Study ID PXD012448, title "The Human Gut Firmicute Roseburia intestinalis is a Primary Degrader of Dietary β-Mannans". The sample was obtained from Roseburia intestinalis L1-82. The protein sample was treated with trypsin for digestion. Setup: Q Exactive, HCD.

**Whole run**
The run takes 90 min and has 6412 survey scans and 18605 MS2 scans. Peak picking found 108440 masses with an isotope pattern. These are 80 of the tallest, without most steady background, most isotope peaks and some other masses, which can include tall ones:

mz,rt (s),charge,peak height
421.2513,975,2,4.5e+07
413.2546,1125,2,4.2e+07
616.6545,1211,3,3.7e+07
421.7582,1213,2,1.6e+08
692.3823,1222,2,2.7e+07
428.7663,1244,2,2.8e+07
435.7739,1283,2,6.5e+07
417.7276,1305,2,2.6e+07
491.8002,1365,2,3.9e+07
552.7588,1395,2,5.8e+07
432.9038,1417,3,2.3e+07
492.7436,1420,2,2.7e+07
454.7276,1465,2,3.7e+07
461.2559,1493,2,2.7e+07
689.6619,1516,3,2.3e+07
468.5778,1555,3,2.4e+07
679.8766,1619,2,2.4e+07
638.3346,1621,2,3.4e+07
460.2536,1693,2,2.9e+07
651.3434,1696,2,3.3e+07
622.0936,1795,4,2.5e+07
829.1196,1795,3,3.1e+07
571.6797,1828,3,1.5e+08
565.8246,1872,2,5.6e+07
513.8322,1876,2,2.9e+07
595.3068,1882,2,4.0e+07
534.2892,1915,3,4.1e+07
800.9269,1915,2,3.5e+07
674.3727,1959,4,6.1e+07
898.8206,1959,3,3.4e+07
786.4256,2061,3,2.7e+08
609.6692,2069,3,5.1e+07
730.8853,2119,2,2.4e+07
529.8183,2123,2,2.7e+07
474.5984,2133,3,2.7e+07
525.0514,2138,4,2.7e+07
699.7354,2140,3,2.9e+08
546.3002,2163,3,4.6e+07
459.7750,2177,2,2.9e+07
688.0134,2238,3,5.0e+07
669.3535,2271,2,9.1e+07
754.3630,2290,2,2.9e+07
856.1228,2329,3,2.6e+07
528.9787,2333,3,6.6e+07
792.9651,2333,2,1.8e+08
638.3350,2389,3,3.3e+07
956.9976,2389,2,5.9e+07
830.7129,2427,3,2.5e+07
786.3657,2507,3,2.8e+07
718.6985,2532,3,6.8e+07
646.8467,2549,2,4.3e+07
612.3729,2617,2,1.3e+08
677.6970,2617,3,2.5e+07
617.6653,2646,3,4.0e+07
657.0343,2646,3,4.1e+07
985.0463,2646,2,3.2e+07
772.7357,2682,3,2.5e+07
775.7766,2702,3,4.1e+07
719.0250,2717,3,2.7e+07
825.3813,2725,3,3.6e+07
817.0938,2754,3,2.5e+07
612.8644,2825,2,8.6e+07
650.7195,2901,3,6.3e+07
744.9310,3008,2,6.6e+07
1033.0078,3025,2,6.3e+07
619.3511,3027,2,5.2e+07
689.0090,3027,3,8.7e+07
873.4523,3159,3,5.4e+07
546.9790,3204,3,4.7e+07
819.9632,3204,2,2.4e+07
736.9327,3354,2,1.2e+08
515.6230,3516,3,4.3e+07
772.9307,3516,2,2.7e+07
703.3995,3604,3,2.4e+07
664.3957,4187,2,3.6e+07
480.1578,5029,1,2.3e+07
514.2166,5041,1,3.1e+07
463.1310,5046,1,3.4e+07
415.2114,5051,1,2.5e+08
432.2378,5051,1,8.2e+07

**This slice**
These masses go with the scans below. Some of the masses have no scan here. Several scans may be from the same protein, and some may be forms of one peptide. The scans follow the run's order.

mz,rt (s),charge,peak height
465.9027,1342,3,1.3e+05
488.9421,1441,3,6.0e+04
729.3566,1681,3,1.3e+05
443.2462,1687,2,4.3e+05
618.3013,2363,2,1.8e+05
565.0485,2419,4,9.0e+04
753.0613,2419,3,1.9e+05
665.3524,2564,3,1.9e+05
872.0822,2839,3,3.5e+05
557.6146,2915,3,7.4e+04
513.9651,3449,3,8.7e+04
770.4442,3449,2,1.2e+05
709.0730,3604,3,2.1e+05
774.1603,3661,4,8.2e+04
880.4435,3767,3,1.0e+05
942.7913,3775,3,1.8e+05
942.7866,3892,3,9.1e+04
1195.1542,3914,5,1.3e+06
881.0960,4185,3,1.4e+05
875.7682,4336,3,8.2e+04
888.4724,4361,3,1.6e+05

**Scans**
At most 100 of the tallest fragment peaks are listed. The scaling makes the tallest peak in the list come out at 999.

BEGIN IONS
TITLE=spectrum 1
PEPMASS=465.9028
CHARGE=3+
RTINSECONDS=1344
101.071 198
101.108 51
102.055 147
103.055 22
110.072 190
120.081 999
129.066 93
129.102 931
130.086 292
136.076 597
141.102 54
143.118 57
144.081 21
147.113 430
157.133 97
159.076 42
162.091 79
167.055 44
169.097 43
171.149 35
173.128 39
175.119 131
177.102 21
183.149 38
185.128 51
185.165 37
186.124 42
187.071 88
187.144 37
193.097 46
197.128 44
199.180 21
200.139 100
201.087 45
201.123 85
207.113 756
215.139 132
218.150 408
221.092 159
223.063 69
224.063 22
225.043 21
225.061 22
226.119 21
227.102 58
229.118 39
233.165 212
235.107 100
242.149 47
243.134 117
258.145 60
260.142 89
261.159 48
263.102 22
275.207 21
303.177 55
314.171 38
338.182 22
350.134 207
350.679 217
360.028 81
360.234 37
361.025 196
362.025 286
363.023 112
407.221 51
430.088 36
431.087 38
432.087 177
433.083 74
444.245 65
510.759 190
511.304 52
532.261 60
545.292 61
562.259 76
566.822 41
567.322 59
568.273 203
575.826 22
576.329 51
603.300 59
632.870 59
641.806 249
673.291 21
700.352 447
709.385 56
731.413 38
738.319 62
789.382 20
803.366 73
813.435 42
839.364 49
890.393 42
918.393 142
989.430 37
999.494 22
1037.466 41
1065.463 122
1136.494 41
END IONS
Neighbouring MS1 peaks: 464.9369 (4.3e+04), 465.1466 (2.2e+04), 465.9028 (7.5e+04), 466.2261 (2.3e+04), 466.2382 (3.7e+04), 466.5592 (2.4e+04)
Sequences that fit:
1. IFDGFRDTPEAK	near certain, 98%
Fragment matches:
147.113,y1
218.150,y2
444.245,y4
545.292,y5
510.759,y9²⁺
568.273,y10²⁺
641.806,y11²⁺
261.159,b2
129.102,y1-H2O
130.086,y1-NH3
200.139,y2-H2O
201.123,y2-NH3
233.165,a2
101.108,K immonium
102.055,E immonium
120.081,F immonium

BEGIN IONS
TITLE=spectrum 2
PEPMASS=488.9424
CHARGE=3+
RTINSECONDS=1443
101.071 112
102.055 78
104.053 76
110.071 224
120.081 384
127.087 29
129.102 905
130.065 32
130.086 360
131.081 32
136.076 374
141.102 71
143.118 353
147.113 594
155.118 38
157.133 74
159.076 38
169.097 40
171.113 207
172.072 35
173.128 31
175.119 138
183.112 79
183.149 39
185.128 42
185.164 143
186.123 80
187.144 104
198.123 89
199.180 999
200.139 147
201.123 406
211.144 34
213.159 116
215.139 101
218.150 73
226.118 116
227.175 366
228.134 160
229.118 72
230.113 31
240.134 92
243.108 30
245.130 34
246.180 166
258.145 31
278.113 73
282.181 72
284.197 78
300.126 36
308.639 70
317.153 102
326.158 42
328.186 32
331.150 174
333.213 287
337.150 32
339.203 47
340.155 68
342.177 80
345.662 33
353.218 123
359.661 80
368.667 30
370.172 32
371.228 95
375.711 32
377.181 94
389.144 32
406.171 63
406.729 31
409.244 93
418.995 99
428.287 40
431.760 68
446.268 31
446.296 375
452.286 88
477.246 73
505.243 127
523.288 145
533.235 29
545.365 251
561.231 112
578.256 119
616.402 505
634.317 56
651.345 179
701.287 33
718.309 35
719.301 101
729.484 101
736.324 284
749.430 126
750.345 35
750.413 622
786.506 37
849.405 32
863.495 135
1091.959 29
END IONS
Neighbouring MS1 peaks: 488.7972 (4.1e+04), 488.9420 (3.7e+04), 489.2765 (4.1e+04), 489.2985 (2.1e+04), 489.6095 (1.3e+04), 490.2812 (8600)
Sequences that fit:
1. KYDGNTGIAVLSVK	near certain, 99%
Fragment matches:
147.113,y1
246.180,y2
333.213,y3
446.296,y4
545.365,y5
616.402,y6
729.484,y7
786.506,y8
578.256,b5
340.155,b6²⁺
736.324,b7
368.667,b7²⁺
849.405,b8
129.102,y1-H2O
130.086,y1-NH3
428.287,y4-H2O
215.139,y4-NH3²⁺
561.231,b5-NH3
331.150,b6-H2O²⁺
718.309,b7-H2O
719.301,b7-NH3
359.661,b7-H2O²⁺
651.345,b13-NH3²⁺
284.197,int. IAV
371.228,int. AVLS
136.076,Y immonium

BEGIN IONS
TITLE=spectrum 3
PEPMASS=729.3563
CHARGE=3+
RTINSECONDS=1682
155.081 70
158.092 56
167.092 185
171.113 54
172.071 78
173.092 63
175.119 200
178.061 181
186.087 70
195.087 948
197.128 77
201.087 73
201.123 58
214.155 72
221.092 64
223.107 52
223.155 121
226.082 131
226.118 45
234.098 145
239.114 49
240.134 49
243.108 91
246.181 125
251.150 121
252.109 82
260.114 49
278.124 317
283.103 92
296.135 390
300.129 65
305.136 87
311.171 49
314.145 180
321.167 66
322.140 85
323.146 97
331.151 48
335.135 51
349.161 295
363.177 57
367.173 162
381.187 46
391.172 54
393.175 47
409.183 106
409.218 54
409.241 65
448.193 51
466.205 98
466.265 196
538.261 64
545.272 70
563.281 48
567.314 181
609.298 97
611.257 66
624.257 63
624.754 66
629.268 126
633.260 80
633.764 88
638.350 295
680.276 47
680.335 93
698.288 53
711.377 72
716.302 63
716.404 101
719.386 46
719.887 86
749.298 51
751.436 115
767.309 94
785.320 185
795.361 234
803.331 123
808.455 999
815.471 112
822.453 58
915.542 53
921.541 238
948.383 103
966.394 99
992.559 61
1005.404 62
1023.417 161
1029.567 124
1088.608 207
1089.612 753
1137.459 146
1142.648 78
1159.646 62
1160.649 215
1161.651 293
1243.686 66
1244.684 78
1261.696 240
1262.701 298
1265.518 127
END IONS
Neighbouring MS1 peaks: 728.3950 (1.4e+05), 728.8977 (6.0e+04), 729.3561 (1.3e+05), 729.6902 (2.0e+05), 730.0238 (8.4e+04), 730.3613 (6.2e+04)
Sequences that fit:
1. EAAHGYSSYGNQIGLATGYVK	near certain, 99%
Fragment matches:
246.181,y2
409.241,y3
466.265,y4
567.314,y5
638.350,y6
751.436,y7
808.455,y8
921.541,y9
201.087,b2
409.183,b4
466.205,b5
629.268,b6
716.302,b7
803.331,b8
966.394,b9
1023.417,b10
1137.459,b11
1265.518,b12
633.260,b12²⁺
391.172,b4-H2O
448.193,b5-H2O
611.257,b6-H2O
698.288,b7-H2O
785.320,b8-H2O
948.383,b9-H2O
1005.404,b10-H2O
624.257,b12-H2O²⁺
624.754,b12-NH3²⁺
173.092,a2
381.187,a4
300.129,int. GNQ
322.140,int. TGY
335.135,int. YGN
393.175,int. ATGY
633.764,b12²⁺+i
Probable co-eluting peptide: NAQIDVVSAGQVVR/2 at m/z 728.40, with y1 175.119, b2 186.087, b3 314.145, y7 716.404, y8 815.471, y10 1029.567, y11 1142.648

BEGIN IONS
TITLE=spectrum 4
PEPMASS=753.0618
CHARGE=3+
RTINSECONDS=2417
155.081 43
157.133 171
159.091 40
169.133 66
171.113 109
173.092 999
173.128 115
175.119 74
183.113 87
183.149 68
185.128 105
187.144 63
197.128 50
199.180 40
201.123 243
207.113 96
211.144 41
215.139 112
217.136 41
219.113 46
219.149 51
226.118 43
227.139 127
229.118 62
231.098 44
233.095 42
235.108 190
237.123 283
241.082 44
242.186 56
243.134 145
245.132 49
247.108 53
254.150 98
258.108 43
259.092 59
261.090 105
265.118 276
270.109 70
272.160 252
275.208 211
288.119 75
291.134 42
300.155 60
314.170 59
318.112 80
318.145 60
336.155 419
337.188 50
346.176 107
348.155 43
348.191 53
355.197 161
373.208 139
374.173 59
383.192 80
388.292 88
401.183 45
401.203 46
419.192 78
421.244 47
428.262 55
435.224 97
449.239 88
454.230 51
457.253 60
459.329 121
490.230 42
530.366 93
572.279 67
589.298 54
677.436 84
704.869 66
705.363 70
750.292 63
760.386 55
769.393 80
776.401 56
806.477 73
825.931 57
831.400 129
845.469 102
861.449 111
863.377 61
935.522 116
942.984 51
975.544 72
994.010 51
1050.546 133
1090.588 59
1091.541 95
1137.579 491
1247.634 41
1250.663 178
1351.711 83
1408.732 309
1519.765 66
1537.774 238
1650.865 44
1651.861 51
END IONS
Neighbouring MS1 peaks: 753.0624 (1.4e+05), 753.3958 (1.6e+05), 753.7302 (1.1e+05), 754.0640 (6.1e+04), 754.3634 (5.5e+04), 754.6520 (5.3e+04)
Sequences that fit:
1. TAVTYAIEGTISDEEFAAIKK	near certain, 99%
Fragment matches:
275.208,y2
388.292,y3
459.329,y4
530.366,y5
677.436,y6
806.477,y7
935.522,y8
1050.546,y9
1137.579,y10
1250.663,y11
1351.711,y12
1408.732,y13
704.869,y13²⁺
1537.774,y14
769.393,y14²⁺
1650.865,y15
825.931,y15²⁺
861.449,y16²⁺
942.984,y17²⁺
173.092,b2
272.160,b3
373.208,b4
1519.765,y14-H2O
760.386,y14-H2O²⁺
155.081,b2-H2O
254.150,b3-H2O
355.197,b4-H2O
589.298,b6-H2O
157.133,int. AI-CO
171.113,int. AV
173.128,int. VT-CO
183.113,int. VT-H2O
185.128,int. AI
187.144,int. TI-CO
197.128,int. TI-H2O
201.123,int. VT
207.113,int. YA-CO
215.139,int. TI
219.113,int. FA
231.098,int. EE-CO
235.108,int. YA
237.123,int. TY-CO
241.082,int. EE-H2O
242.186,int. IK
243.134,int. IE
247.108,int. TY-H2O
259.092,int. EE
265.118,int. TY
270.109,int. EGT-H2O
288.119,int. EGT
300.155,int. IEG
314.170,int. AIE
318.145,int. TYA-H2O
336.155,int. TYA
348.155,int. EFA
348.191,int. YAI
401.203,int. IEGT
419.192,int. EFAA
435.224,int. AVTY
449.239,int. TYAI
1651.861,y15+i

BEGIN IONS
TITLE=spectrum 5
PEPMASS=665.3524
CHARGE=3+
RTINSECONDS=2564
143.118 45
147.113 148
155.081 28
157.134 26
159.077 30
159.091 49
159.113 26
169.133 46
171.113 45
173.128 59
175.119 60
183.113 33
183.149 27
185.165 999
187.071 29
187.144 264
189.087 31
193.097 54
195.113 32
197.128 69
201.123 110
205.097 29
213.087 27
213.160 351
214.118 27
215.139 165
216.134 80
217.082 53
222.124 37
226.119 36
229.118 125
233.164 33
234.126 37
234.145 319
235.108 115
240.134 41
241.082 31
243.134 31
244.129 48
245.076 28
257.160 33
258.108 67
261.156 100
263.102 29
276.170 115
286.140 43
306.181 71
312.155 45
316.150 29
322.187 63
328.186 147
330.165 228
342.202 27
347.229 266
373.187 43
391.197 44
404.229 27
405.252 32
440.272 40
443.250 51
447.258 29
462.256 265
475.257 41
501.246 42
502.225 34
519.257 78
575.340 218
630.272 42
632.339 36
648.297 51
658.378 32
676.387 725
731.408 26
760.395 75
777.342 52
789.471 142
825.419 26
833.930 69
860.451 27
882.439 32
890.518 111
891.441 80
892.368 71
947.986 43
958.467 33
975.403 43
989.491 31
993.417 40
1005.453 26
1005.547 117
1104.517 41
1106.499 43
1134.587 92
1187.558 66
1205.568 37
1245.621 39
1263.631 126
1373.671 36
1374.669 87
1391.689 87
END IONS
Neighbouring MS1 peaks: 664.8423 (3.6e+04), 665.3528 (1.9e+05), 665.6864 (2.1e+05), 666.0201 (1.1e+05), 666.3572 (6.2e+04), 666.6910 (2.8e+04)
Sequences that fit:
1. VLDFKQEEDTITLDLSK	near certain, 99%
Fragment matches:
147.113,y1
234.145,y2
347.229,y3
462.256,y4
575.340,y5
676.387,y6
789.471,y7
890.518,y8
1005.547,y9
1134.587,y10
1263.631,y11
1391.689,y12
760.395,y13²⁺
833.930,y14²⁺
891.441,y15²⁺
947.986,y16²⁺
213.160,b2
328.186,b3
475.257,b4
731.408,b6
860.451,b7
989.491,b8
1104.517,b9
1205.568,b10
216.134,y2-H2O
658.378,y6-H2O
1245.621,y11-H2O
1373.671,y12-H2O
1374.669,y12-NH3
825.419,y14-NH3²⁺
882.439,y15-H2O²⁺
1187.558,b10-H2O
185.165,a2
447.258,a4
173.128,int. LS-CO
183.113,int. LS-H2O
187.144,int. TI-CO
189.087,int. DT-CO
197.128,int. TI-H2O
201.123,int. LS
215.139,int. TI
217.082,int. DT
229.118,int. LD
235.108,int. DF-CO
245.076,int. ED
257.160,int. KQ
258.108,int. QE
263.102,int. DF
276.170,int. FK
312.155,int. DTI-H2O
316.150,int. DLS
330.165,int. DTI
342.202,int. LDL
391.197,int. DFK
404.229,int. FKQ
443.250,int. ITLD
519.257,int. DFKQ

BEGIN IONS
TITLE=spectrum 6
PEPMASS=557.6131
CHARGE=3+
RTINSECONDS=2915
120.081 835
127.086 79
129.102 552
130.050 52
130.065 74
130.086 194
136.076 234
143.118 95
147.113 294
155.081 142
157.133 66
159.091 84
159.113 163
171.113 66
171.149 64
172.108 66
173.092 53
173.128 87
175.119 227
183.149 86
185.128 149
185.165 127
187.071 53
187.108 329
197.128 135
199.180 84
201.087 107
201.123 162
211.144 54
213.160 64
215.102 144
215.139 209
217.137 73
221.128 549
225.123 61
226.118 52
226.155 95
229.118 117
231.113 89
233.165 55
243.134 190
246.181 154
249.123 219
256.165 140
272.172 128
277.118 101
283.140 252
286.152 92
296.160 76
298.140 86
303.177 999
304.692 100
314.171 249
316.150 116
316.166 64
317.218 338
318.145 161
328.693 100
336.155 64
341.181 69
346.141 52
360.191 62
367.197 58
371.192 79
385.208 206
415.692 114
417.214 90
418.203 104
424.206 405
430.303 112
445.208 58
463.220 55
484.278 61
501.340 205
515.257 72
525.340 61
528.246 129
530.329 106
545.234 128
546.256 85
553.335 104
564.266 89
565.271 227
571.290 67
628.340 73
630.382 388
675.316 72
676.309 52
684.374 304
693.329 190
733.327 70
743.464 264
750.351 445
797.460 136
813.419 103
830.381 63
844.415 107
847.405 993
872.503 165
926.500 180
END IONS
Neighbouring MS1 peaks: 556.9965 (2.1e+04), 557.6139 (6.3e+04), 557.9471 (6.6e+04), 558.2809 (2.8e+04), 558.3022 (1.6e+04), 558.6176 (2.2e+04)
Sequences that fit:
1. TFSVEFLPGQFDQR	near certain, 99%
Fragment matches:
175.119,y1
303.177,y2
418.203,y3
565.271,y4
283.140,y4²⁺
693.329,y5
750.351,y6
847.405,y7
424.206,y7²⁺
249.123,b2
336.155,b3
564.266,b5
286.152,y2-NH3
675.316,y5-H2O
676.309,y5-NH3
733.327,y6-NH3
830.381,y7-NH3
415.692,y7-NH3²⁺
231.113,b2-H2O
318.145,b3-H2O
417.214,b4-H2O
546.256,b5-H2O
221.128,a2
298.140,int. SVE-H2O
316.150,int. SVE
463.220,int. FSVE
545.234,int. PGQFD
120.081,F immonium
Probable co-eluting peptide: LPKDVMLEIEAIAVK/3 at m/z 557.00, with y1 147.113, b2 211.144, y2 246.181, y3 317.218, y4 430.303, y5 501.340, b5 553.335, y6 630.382, b6 684.374, y7 743.464, b7 797.460, y8 872.503, b8 926.500

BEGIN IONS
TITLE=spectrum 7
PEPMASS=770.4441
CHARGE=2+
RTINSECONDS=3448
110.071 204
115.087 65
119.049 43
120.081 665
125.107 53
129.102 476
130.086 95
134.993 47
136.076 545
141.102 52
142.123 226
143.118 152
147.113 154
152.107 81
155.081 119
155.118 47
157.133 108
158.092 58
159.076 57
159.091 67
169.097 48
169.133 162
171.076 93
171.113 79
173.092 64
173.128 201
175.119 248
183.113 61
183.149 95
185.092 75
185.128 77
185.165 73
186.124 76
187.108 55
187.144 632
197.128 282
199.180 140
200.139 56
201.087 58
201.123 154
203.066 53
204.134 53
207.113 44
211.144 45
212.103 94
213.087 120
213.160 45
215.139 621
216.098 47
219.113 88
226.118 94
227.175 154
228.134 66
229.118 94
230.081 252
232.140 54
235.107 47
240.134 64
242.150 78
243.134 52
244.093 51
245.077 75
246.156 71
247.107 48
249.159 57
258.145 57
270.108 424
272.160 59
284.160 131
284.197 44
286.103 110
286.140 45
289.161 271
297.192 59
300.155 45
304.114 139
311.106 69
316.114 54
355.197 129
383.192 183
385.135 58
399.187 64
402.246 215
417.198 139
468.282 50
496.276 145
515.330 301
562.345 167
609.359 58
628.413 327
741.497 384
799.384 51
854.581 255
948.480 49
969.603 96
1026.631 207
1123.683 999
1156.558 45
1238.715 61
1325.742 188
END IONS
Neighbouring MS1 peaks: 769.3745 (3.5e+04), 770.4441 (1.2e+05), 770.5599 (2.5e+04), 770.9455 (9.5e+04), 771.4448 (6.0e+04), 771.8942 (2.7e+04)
Sequences that fit:
1. LTSDPGDIIILLGGR	near certain, 99%
Fragment matches:
175.119,y1
232.140,y2
289.161,y3
402.246,y4
515.330,y5
628.413,y6
741.497,y7
854.581,y8
969.603,y9
1026.631,y10
1123.683,y11
562.345,y11²⁺
1238.715,y12
1325.742,y13
215.139,b2
417.198,b4
799.384,b8
158.092,y1-NH3
197.128,b2-H2O
284.160,b3-H2O
399.187,b4-H2O
187.144,a2
143.118,int. LG-CO
155.081,int. PG
171.113,int. LG
185.092,int. DP-CO
199.180,int. II-CO
201.123,int. DI-CO
203.066,int. SD
213.087,int. DP
227.175,int. II
228.134,int. LGG
229.118,int. DI
270.108,int. DPG
284.197,int. LLG
286.103,int. TSD-H2O
286.140,int. GDI
304.114,int. TSD
383.192,int. PGDI
385.135,int. DPGD
496.276,int. PGDII
609.359,int. PGDIII

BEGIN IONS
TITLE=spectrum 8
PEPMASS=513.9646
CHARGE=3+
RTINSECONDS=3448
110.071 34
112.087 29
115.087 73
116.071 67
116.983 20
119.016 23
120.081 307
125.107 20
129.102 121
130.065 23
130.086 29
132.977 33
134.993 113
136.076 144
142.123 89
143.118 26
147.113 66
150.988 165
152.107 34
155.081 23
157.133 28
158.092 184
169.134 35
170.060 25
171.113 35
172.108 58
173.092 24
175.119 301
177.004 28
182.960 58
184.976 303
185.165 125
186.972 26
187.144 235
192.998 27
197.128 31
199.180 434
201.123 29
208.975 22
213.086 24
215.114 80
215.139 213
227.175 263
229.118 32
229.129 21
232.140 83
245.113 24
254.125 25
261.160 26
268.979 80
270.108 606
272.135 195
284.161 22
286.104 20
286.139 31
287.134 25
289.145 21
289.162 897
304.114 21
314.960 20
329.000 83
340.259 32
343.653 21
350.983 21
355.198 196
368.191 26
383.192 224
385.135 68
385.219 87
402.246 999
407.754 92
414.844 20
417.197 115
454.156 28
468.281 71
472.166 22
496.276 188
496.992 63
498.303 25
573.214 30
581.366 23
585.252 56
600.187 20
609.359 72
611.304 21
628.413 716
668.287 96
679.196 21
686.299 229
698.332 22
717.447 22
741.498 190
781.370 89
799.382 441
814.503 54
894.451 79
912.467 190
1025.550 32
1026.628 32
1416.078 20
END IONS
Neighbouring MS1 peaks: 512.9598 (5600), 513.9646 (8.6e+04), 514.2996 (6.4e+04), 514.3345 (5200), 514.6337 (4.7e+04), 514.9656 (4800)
The same neutral mass as scan 7, at another charge and at about the same time. Recurring here: scan 7's b8, y1, y2, y3, y4, y6, y7 and y10.
Sequences that fit:
1. LTSDPGDIIILLGGR	near certain, 99%
Fragment matches:
175.119,y1
232.140,y2
289.162,y3
402.246,y4
628.413,y6
741.498,y7
1026.628,y10
215.139,b2
417.197,b4
686.299,b7
799.382,b8
912.467,b9
1025.550,b10
158.092,y1-NH3
215.114,y2-NH3
272.135,y3-NH3
385.219,y4-NH3
498.303,y5-NH3
197.128,b2-H2O
284.161,b3-H2O
668.287,b7-H2O
781.370,b8-H2O
894.451,b9-H2O
187.144,a2
143.118,int. LG-CO
155.081,int. PG
171.113,int. LG
199.180,int. II-CO
201.123,int. DI-CO
213.086,int. DP
227.175,int. II
229.118,int. DI
270.108,int. DPG
286.104,int. TSD-H2O
286.139,int. GDI
304.114,int. TSD
340.259,int. III
383.192,int. PGDI
385.135,int. DPGD
496.276,int. PGDII
609.359,int. PGDIII
112.087,R-NH3 immonium

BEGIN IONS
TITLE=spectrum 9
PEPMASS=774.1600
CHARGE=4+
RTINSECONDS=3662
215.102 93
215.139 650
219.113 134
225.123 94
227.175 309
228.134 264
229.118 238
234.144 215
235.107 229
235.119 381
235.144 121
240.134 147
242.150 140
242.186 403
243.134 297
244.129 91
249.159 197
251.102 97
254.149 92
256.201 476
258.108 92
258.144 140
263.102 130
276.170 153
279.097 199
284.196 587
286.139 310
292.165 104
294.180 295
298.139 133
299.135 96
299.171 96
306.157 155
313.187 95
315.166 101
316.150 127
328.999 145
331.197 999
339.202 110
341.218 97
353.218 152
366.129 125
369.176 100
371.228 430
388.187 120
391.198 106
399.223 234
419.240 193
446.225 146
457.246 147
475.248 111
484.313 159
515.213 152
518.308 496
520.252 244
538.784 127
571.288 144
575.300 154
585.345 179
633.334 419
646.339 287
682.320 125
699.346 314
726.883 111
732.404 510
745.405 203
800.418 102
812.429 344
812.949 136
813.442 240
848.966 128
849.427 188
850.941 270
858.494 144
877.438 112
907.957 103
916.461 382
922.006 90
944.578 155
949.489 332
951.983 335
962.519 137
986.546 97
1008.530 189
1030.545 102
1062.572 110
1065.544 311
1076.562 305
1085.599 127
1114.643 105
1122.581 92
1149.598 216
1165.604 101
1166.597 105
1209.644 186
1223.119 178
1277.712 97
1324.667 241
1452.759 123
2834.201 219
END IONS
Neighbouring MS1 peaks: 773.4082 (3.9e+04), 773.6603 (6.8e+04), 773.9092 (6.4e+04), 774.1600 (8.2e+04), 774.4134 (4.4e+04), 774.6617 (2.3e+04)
Sequences that fit:
1. LKELYDSLNLAMTFKDFLHIQNYFK at M+2	near certain, 99%
Fragment matches:
294.180,y2
457.246,y3
571.288,y4
699.346,y5
812.429,y6
949.489,y7
475.248,y7²⁺
1062.572,y8
1209.644,y9
1324.667,y10
1452.759,y11
726.883,y11²⁺
800.418,y12²⁺
850.941,y13²⁺
916.461,y14²⁺
951.983,y15²⁺
1008.530,y16²⁺
1065.544,y17²⁺
1165.604,y19²⁺
1223.119,y20²⁺
242.186,b2
371.228,b3
484.313,b4
849.427,b7
962.519,b8
1076.562,b9
538.784,b9²⁺
276.170,y2-H2O
682.320,y5-NH3
907.957,y14-NH3²⁺
353.218,b3-H2O
234.144,b4-NH3²⁺
298.139,int. DSL-H2O
299.171,int. NLA
315.166,int. SLN
316.150,int. DSL
341.218,int. LNL
366.129,int. YDS
391.198,int. FKD

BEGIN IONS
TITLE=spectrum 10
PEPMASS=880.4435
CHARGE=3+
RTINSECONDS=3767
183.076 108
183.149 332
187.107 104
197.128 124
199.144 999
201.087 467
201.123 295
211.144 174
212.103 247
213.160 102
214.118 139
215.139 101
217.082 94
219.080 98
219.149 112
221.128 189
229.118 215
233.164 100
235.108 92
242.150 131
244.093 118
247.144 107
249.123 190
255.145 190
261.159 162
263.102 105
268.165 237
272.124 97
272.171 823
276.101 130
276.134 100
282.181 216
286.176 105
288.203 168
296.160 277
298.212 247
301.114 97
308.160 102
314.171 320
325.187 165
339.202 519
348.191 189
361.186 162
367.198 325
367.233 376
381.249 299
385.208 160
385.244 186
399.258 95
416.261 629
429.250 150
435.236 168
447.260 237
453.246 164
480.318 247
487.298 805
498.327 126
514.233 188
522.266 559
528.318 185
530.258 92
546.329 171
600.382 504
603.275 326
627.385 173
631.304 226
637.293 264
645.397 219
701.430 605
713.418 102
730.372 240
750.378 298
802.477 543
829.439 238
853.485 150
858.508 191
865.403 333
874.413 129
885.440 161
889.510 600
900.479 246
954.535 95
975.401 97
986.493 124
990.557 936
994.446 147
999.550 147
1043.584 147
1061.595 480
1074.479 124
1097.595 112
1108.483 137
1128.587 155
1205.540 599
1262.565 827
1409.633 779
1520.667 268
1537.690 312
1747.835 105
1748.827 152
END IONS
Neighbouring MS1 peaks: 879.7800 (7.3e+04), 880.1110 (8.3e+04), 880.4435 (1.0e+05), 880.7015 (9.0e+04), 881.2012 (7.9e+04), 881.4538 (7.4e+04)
Sequences that fit:
1. TFLGYAAEENLEAVEVAVVTEEPR at M+3	toss-up, 55%
2. TFLGYAAEEN(+0.98)LEAVEVAVVTEEPR at M+2	long shot, 35%
Fragment matches (top candidate):
272.171,y2
530.258,y4
631.304,y5
730.372,y6
829.439,y7
900.479,y8
999.550,y9
1128.587,y10
249.123,b2
255.145,y2-NH3
221.128,a2

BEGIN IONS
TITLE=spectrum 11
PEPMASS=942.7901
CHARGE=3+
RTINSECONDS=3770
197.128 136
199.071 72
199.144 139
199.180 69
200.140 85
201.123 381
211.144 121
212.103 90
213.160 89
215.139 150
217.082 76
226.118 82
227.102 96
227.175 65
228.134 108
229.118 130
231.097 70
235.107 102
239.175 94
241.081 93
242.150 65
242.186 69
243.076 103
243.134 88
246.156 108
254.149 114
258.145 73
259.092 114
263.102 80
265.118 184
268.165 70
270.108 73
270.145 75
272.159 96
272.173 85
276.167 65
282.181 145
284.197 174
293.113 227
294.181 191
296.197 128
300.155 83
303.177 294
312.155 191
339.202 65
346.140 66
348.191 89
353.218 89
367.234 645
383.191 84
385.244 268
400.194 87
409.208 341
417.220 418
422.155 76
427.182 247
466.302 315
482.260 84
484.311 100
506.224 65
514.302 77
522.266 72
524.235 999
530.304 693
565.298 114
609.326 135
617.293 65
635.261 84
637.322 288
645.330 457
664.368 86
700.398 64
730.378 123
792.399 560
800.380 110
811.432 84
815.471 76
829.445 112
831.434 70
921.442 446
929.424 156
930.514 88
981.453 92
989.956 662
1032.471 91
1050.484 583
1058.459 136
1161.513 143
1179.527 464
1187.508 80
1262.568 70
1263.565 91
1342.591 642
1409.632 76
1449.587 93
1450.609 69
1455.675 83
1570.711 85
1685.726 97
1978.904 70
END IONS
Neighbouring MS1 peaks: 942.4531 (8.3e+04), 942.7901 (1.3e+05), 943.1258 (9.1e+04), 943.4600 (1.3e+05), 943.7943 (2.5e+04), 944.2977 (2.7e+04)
Sequences that fit:
1. ALVTVFSEPPVDDIYEEEFDLNGAR at M+1	near certain, 99%
Fragment matches:
246.156,y2
303.177,y3
417.220,y4
530.304,y5
645.330,y6
792.399,y7
921.442,y8
1050.484,y9
1179.527,y10
1342.591,y11
1455.675,y12
1570.711,y13
1685.726,y14
1978.904,y17
989.956,y17²⁺
284.197,b3
385.244,b4
484.311,b5
400.194,y4-NH3
1032.471,y9-H2O
1161.513,y10-H2O
1262.568,y22-H2O²⁺
367.234,b4-H2O
466.302,b5-H2O
700.398,b7-H2O
829.445,b8-H2O
197.128,int. PV
199.071,int. SE-H2O
200.140,int. LN-CO
201.123,int. VT
213.160,int. LV
217.082,int. SE
227.102,int. EP
228.134,int. LN
229.118,int. DI
231.097,int. EE-CO
235.107,int. FS
241.081,int. EE-H2O
259.092,int. EE
263.102,int. FD
265.118,int. YE-CO
293.113,int. YE
294.181,int. PPV
312.155,int. PVD
348.191,int. TVF
409.208,int. PPVD
422.155,int. YEE
427.182,int. PVDD
524.235,int. PPVDD
637.322,int. PPVDDI

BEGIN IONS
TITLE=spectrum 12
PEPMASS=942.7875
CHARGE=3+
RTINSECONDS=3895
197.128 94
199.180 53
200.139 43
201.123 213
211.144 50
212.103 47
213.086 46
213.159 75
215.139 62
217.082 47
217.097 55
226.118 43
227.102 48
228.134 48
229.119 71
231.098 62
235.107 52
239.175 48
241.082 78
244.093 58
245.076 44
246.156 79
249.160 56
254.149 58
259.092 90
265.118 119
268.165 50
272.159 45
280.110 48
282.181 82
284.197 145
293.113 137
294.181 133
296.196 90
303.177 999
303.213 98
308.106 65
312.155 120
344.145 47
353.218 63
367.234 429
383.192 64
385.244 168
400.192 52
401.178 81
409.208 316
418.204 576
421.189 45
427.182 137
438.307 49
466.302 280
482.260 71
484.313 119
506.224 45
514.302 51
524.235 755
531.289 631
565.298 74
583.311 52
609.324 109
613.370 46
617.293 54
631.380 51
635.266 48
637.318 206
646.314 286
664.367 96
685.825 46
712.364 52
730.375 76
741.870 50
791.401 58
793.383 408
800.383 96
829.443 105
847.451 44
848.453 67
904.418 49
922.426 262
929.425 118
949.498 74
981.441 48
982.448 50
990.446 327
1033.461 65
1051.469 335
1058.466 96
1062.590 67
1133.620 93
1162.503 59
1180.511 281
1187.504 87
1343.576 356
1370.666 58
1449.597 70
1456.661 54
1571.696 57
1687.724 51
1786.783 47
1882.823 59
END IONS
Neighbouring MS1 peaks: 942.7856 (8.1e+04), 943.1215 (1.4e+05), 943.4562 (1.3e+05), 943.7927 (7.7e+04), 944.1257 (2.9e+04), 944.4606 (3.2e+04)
Sequences that fit:
1. ALVTVFSEPPVDDIYEEEFDLN(+0.98)GAR	near certain, 99%
Fragment matches:
246.156,y2
303.177,y3
418.204,y4
531.289,y5
646.314,y6
793.383,y7
922.426,y8
1051.469,y9
1180.511,y10
1343.576,y11
1456.661,y12
1571.696,y13
1882.823,y16
990.446,y17²⁺
284.197,b3
385.244,b4
484.313,b5
631.380,b6
847.451,b8
400.192,y4-H2O
401.178,y4-NH3
904.418,y8-H2O
1033.461,y9-H2O
1162.503,y10-H2O
981.441,y17-H2O²⁺
367.234,b4-H2O
466.302,b5-H2O
613.370,b6-H2O
829.443,b8-H2O
197.128,int. PV
201.123,int. VT
213.159,int. LV
217.082,int. SE
217.097,int. FS-H2O
227.102,int. EP
229.119,int. DI
231.098,int. EE-CO
235.107,int. FS
241.082,int. EE-H2O
244.093,int. N(+0.98)GA
259.092,int. EE
265.118,int. YE-CO
293.113,int. YE
294.181,int. PPV
312.155,int. PVD
344.145,int. DDI
409.208,int. PPVD
427.182,int. PVDD
524.235,int. PPVDD
637.318,int. PPVDDI

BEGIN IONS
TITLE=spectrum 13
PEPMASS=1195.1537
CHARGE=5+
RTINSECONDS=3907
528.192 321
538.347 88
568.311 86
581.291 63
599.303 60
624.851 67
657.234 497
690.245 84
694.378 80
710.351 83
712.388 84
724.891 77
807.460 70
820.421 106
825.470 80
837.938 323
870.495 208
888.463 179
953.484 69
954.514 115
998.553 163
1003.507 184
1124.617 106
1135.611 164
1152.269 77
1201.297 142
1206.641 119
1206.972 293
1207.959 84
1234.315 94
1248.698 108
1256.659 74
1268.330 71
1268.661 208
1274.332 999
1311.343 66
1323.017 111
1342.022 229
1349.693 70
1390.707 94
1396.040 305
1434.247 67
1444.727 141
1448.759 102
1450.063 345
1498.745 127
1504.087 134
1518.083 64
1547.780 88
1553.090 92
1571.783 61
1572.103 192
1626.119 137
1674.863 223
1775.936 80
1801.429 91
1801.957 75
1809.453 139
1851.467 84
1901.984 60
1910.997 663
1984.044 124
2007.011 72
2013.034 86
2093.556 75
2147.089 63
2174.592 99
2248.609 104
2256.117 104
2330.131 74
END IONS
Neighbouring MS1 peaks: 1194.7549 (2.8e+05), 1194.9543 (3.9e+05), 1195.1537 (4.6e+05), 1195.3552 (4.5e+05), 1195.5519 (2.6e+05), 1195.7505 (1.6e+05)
Sequences that fit: unidentified

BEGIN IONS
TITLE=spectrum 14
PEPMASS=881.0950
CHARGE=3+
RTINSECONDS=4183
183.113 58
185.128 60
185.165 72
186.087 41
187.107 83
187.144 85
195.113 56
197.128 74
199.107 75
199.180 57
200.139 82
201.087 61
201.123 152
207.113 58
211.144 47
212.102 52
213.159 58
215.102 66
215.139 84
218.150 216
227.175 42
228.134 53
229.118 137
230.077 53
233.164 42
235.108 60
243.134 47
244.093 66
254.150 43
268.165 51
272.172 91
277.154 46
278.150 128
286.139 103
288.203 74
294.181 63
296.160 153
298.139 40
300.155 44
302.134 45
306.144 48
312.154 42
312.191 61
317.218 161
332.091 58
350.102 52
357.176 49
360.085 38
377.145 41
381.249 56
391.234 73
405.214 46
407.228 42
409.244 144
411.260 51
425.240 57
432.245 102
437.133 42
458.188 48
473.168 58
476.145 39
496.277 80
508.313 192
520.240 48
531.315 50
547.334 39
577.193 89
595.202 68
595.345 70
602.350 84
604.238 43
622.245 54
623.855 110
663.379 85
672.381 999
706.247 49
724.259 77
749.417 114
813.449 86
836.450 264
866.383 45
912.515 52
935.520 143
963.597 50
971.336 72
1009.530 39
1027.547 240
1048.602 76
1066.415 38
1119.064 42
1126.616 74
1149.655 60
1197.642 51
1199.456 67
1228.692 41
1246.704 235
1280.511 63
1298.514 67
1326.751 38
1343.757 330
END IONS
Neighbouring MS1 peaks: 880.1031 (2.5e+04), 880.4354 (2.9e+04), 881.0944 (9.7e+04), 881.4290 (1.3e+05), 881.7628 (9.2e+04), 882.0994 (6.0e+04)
Sequences that fit:
1. DSM(+15.99)SGTFNDIDVPPTLVSFAVDVAK	near certain, 99%
Fragment matches:
218.150,y2
317.218,y3
432.245,y4
531.315,y5
602.350,y6
749.417,y7
836.450,y8
935.520,y9
1048.602,y10
1149.655,y11
1246.704,y12
623.855,y12²⁺
1343.757,y13
672.381,y13²⁺
350.102,b3
437.133,b4
595.202,b6
971.336,b9
1199.456,b11
1298.514,b12
200.139,y2-H2O
201.123,y2-NH3
1228.692,y12-H2O
663.379,y13-H2O²⁺
332.091,b3-H2O
476.145,b5-H2O
577.193,b6-H2O
724.259,b7-H2O
1066.415,b10-H2O
1280.511,b12-H2O
185.165,int. LV-CO
187.107,int. VS
187.144,int. TL-CO
195.113,int. PP
197.128,int. VP
199.107,int. PT
207.113,int. SF-CO
213.159,int. LV
215.102,int. DV
215.139,int. TL
229.118,int. DI
230.077,int. ND
235.108,int. SF
278.150,int. PPT-H2O
286.139,int. AVD
294.181,int. VPP
296.160,int. PPT
306.144,int. GTF
312.154,int. DVP
312.191,int. PTL
377.145,int. FND
405.214,int. VSFA
409.244,int. PPTL
411.260,int. PTLV
425.240,int. IDVP
458.188,int. NDID
508.313,int. PPTLV
595.345,int. PPTLVS

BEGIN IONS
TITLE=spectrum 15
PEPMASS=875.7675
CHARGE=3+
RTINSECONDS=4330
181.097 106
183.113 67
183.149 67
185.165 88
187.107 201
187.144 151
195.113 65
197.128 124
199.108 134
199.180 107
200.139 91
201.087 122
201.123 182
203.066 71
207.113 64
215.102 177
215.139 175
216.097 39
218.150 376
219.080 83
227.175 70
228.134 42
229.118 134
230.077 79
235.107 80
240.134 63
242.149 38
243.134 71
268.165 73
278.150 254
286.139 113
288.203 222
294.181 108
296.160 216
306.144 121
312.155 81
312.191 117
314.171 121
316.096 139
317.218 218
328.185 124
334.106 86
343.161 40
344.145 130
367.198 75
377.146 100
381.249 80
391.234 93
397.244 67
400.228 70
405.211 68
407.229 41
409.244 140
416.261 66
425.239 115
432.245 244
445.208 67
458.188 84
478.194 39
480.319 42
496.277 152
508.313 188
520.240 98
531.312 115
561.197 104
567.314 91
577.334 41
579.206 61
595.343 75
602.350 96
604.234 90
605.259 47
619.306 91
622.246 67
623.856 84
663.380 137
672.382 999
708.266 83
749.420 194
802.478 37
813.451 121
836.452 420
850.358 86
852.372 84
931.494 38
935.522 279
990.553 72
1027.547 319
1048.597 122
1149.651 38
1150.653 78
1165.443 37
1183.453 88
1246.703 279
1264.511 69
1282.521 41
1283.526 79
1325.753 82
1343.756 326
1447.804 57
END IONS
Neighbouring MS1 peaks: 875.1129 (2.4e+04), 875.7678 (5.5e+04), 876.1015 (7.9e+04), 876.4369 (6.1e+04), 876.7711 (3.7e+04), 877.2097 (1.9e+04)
Compared with scan 14, this peptide measures about 15.98 Da lighter. Recurring here: scan 14's y8, y9, y10, y11, y12, y12²⁺, y13 and y13²⁺. Moved by the same mass: that scan's b6 to 579.206, b11 to 1183.453, b12 to 1282.521.
Sequences that fit:
1. DSMSGTFNDIDVPPTLVSFAVDVAK	near certain, 99%
Fragment matches:
218.150,y2
317.218,y3
432.245,y4
531.312,y5
602.350,y6
749.420,y7
836.452,y8
935.522,y9
1048.597,y10
1149.651,y11
1246.703,y12
623.856,y12²⁺
1343.756,y13
672.382,y13²⁺
203.066,b2
334.106,b3
579.206,b6
1183.453,b11
1282.521,b12
200.139,y2-H2O
201.123,y2-NH3
1325.753,y13-H2O
663.380,y13-H2O²⁺
316.096,b3-H2O
561.197,b6-H2O
708.266,b7-H2O
1165.443,b11-H2O
1264.511,b12-H2O
181.097,int. PT-H2O
187.107,int. VS
187.144,int. TL-CO
195.113,int. PP
197.128,int. VP
199.108,int. PT
207.113,int. SF-CO
215.102,int. DV
215.139,int. TL
219.080,int. SM
229.118,int. DI
230.077,int. ND
235.107,int. SF
278.150,int. PPT-H2O
286.139,int. AVD
294.181,int. VPP
296.160,int. PPT
306.144,int. GTF
312.155,int. DVP
312.191,int. PTL
314.171,int. VDV
328.185,int. IDV
343.161,int. NDI
344.145,int. DID
377.146,int. FND
405.211,int. VSFA
409.244,int. PPTL
425.239,int. IDVP
458.188,int. NDID
478.194,int. TFND
508.313,int. PPTLV
595.343,int. PPTLVS

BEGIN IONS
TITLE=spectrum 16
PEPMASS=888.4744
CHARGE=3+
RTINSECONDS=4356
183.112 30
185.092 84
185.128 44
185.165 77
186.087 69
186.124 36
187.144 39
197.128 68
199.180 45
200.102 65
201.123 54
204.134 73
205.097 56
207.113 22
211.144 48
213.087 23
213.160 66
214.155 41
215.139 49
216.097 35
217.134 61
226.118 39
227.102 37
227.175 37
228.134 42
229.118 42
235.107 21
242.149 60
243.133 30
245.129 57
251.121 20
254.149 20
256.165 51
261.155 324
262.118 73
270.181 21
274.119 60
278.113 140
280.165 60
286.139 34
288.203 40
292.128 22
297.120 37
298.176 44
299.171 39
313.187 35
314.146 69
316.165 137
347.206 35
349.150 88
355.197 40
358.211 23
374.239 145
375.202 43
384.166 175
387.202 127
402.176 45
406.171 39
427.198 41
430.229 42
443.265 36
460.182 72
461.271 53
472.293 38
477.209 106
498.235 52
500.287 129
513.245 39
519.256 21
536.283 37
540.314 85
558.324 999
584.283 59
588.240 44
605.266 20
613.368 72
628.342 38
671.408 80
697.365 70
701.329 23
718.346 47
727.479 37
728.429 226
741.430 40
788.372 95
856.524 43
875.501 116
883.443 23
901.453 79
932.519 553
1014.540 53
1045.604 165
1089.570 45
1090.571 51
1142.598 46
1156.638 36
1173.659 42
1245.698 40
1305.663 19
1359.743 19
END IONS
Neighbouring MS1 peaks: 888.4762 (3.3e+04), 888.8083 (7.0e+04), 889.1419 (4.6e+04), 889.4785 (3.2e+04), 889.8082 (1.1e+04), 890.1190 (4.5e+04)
Sequences that fit:
1. WSQPFAALLGAYNAQIGFGLPSIGGK	near certain, 99%
Fragment matches:
204.134,y2
261.155,y3
374.239,y4
461.271,y5
558.324,y6
671.408,y7
728.429,y8
875.501,y9
932.519,y10
1045.604,y11
1173.659,y12
274.119,b2
402.176,b3
788.372,b7
901.453,b8
1014.540,b9
1142.598,b11
1305.663,b12
186.124,y2-H2O
443.265,y5-H2O
540.314,y6-H2O
1156.638,y12-NH3
384.166,b3-H2O
883.443,b8-H2O
183.112,int. SI-H2O
185.092,int. PS
185.128,int. AL
186.087,int. NA
199.180,int. LL-CO
200.102,int. AQ
201.123,int. SI
205.097,int. GF
207.113,int. AY-CO
211.144,int. LP
214.155,int. QI-CO
216.097,int. SQ
217.134,int. PF-CO
226.118,int. QP
227.175,int. LL
228.134,int. IGG
235.107,int. AY
242.149,int. QI
245.129,int. PF
256.165,int. AAL
262.118,int. GFG
278.113,int. YN
280.165,int. LPS-H2O
292.128,int. GAY
298.176,int. LPS
299.171,int. QIG
313.187,int. AQI
314.146,int. NAQ
316.165,int. PFA
349.150,int. AYN
355.197,int. GLPS
375.202,int. IGFG
387.202,int. PFAA
406.171,int. GAYN
477.209,int. YNAQ
500.287,int. PFAAL
613.368,int. PFAALL

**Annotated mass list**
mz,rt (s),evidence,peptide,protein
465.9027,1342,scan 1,IFDGFRDTPEAK,Phosphoribosylformylglycinamidine synthase (C7GDN9)
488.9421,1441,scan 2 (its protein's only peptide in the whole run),KYDGNTGIAVLSVK,Serine protease Do-like HtrA (A0AAQ2UFG5) (rests on one peptide)
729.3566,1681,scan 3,EAAHGYSSYGNQIGLATGYVK,Phosphoribosylformylglycinamidine synthase (C7GDN9)
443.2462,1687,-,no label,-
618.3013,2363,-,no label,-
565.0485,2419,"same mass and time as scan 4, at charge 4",TAVTYAIEGTISDEEFAAIKK,Phosphoribosylformylglycinamidine synthase (C7GDN9)
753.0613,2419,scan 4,TAVTYAIEGTISDEEFAAIKK,Phosphoribosylformylglycinamidine synthase (C7GDN9)
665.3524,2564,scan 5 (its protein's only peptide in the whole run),VLDFKQEEDTITLDLSK,GerMN domain-containing protein (C7GFV6) (rests on one peptide)
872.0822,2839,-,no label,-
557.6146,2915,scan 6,TFSVEFLPGQFDQR,Phosphoribosylformylglycinamidine synthase (C7GDN9)
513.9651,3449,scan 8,LTSDPGDIIILLGGR,Phosphoribosylformylglycinamidine synthase (C7GDN9)
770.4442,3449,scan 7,LTSDPGDIIILLGGR,Phosphoribosylformylglycinamidine synthase (C7GDN9)
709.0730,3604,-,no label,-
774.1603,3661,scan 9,LKELYDSLNLAMTFKDFLHIQNYFK at M+2,Phosphoribosylformylglycinamidine synthase (C7GDN9)
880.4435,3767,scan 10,TFLGYAAEENLEAVEVAVVTEEPR at M+3 (uncertain),Phosphoribosylformylglycinamidine synthase (C7GDN9)
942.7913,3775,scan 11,ALVTVFSEPPVDDIYEEEFDLNGAR at M+1,Phosphoribosylformylglycinamidine synthase (C7GDN9)
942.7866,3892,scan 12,ALVTVFSEPPVDDIYEEEFDLN(+0.98)GAR,Phosphoribosylformylglycinamidine synthase (C7GDN9)
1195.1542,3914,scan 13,no label,-
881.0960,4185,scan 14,DSM(+15.99)SGTFNDIDVPPTLVSFAVDVAK,Phosphoribosylformylglycinamidine synthase (C7GDN9)
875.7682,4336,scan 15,DSMSGTFNDIDVPPTLVSFAVDVAK,Phosphoribosylformylglycinamidine synthase (C7GDN9)
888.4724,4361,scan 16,WSQPFAALLGAYNAQIGFGLPSIGGK,Phosphoribosylformylglycinamidine synthase (C7GDN9)

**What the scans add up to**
- Scans 1, 3, 4, 6, 7, 8, 9, 10, 11, 12, 14, 15 and 16: 10 peptides of Phosphoribosylformylglycinamidine synthase (ROSINTL182_08040, C7GDN9). These scans cover residues 66-104, 125-145, 176-212, 398-418, 447-461, 574-597 and 776-826 of its 1276 residues.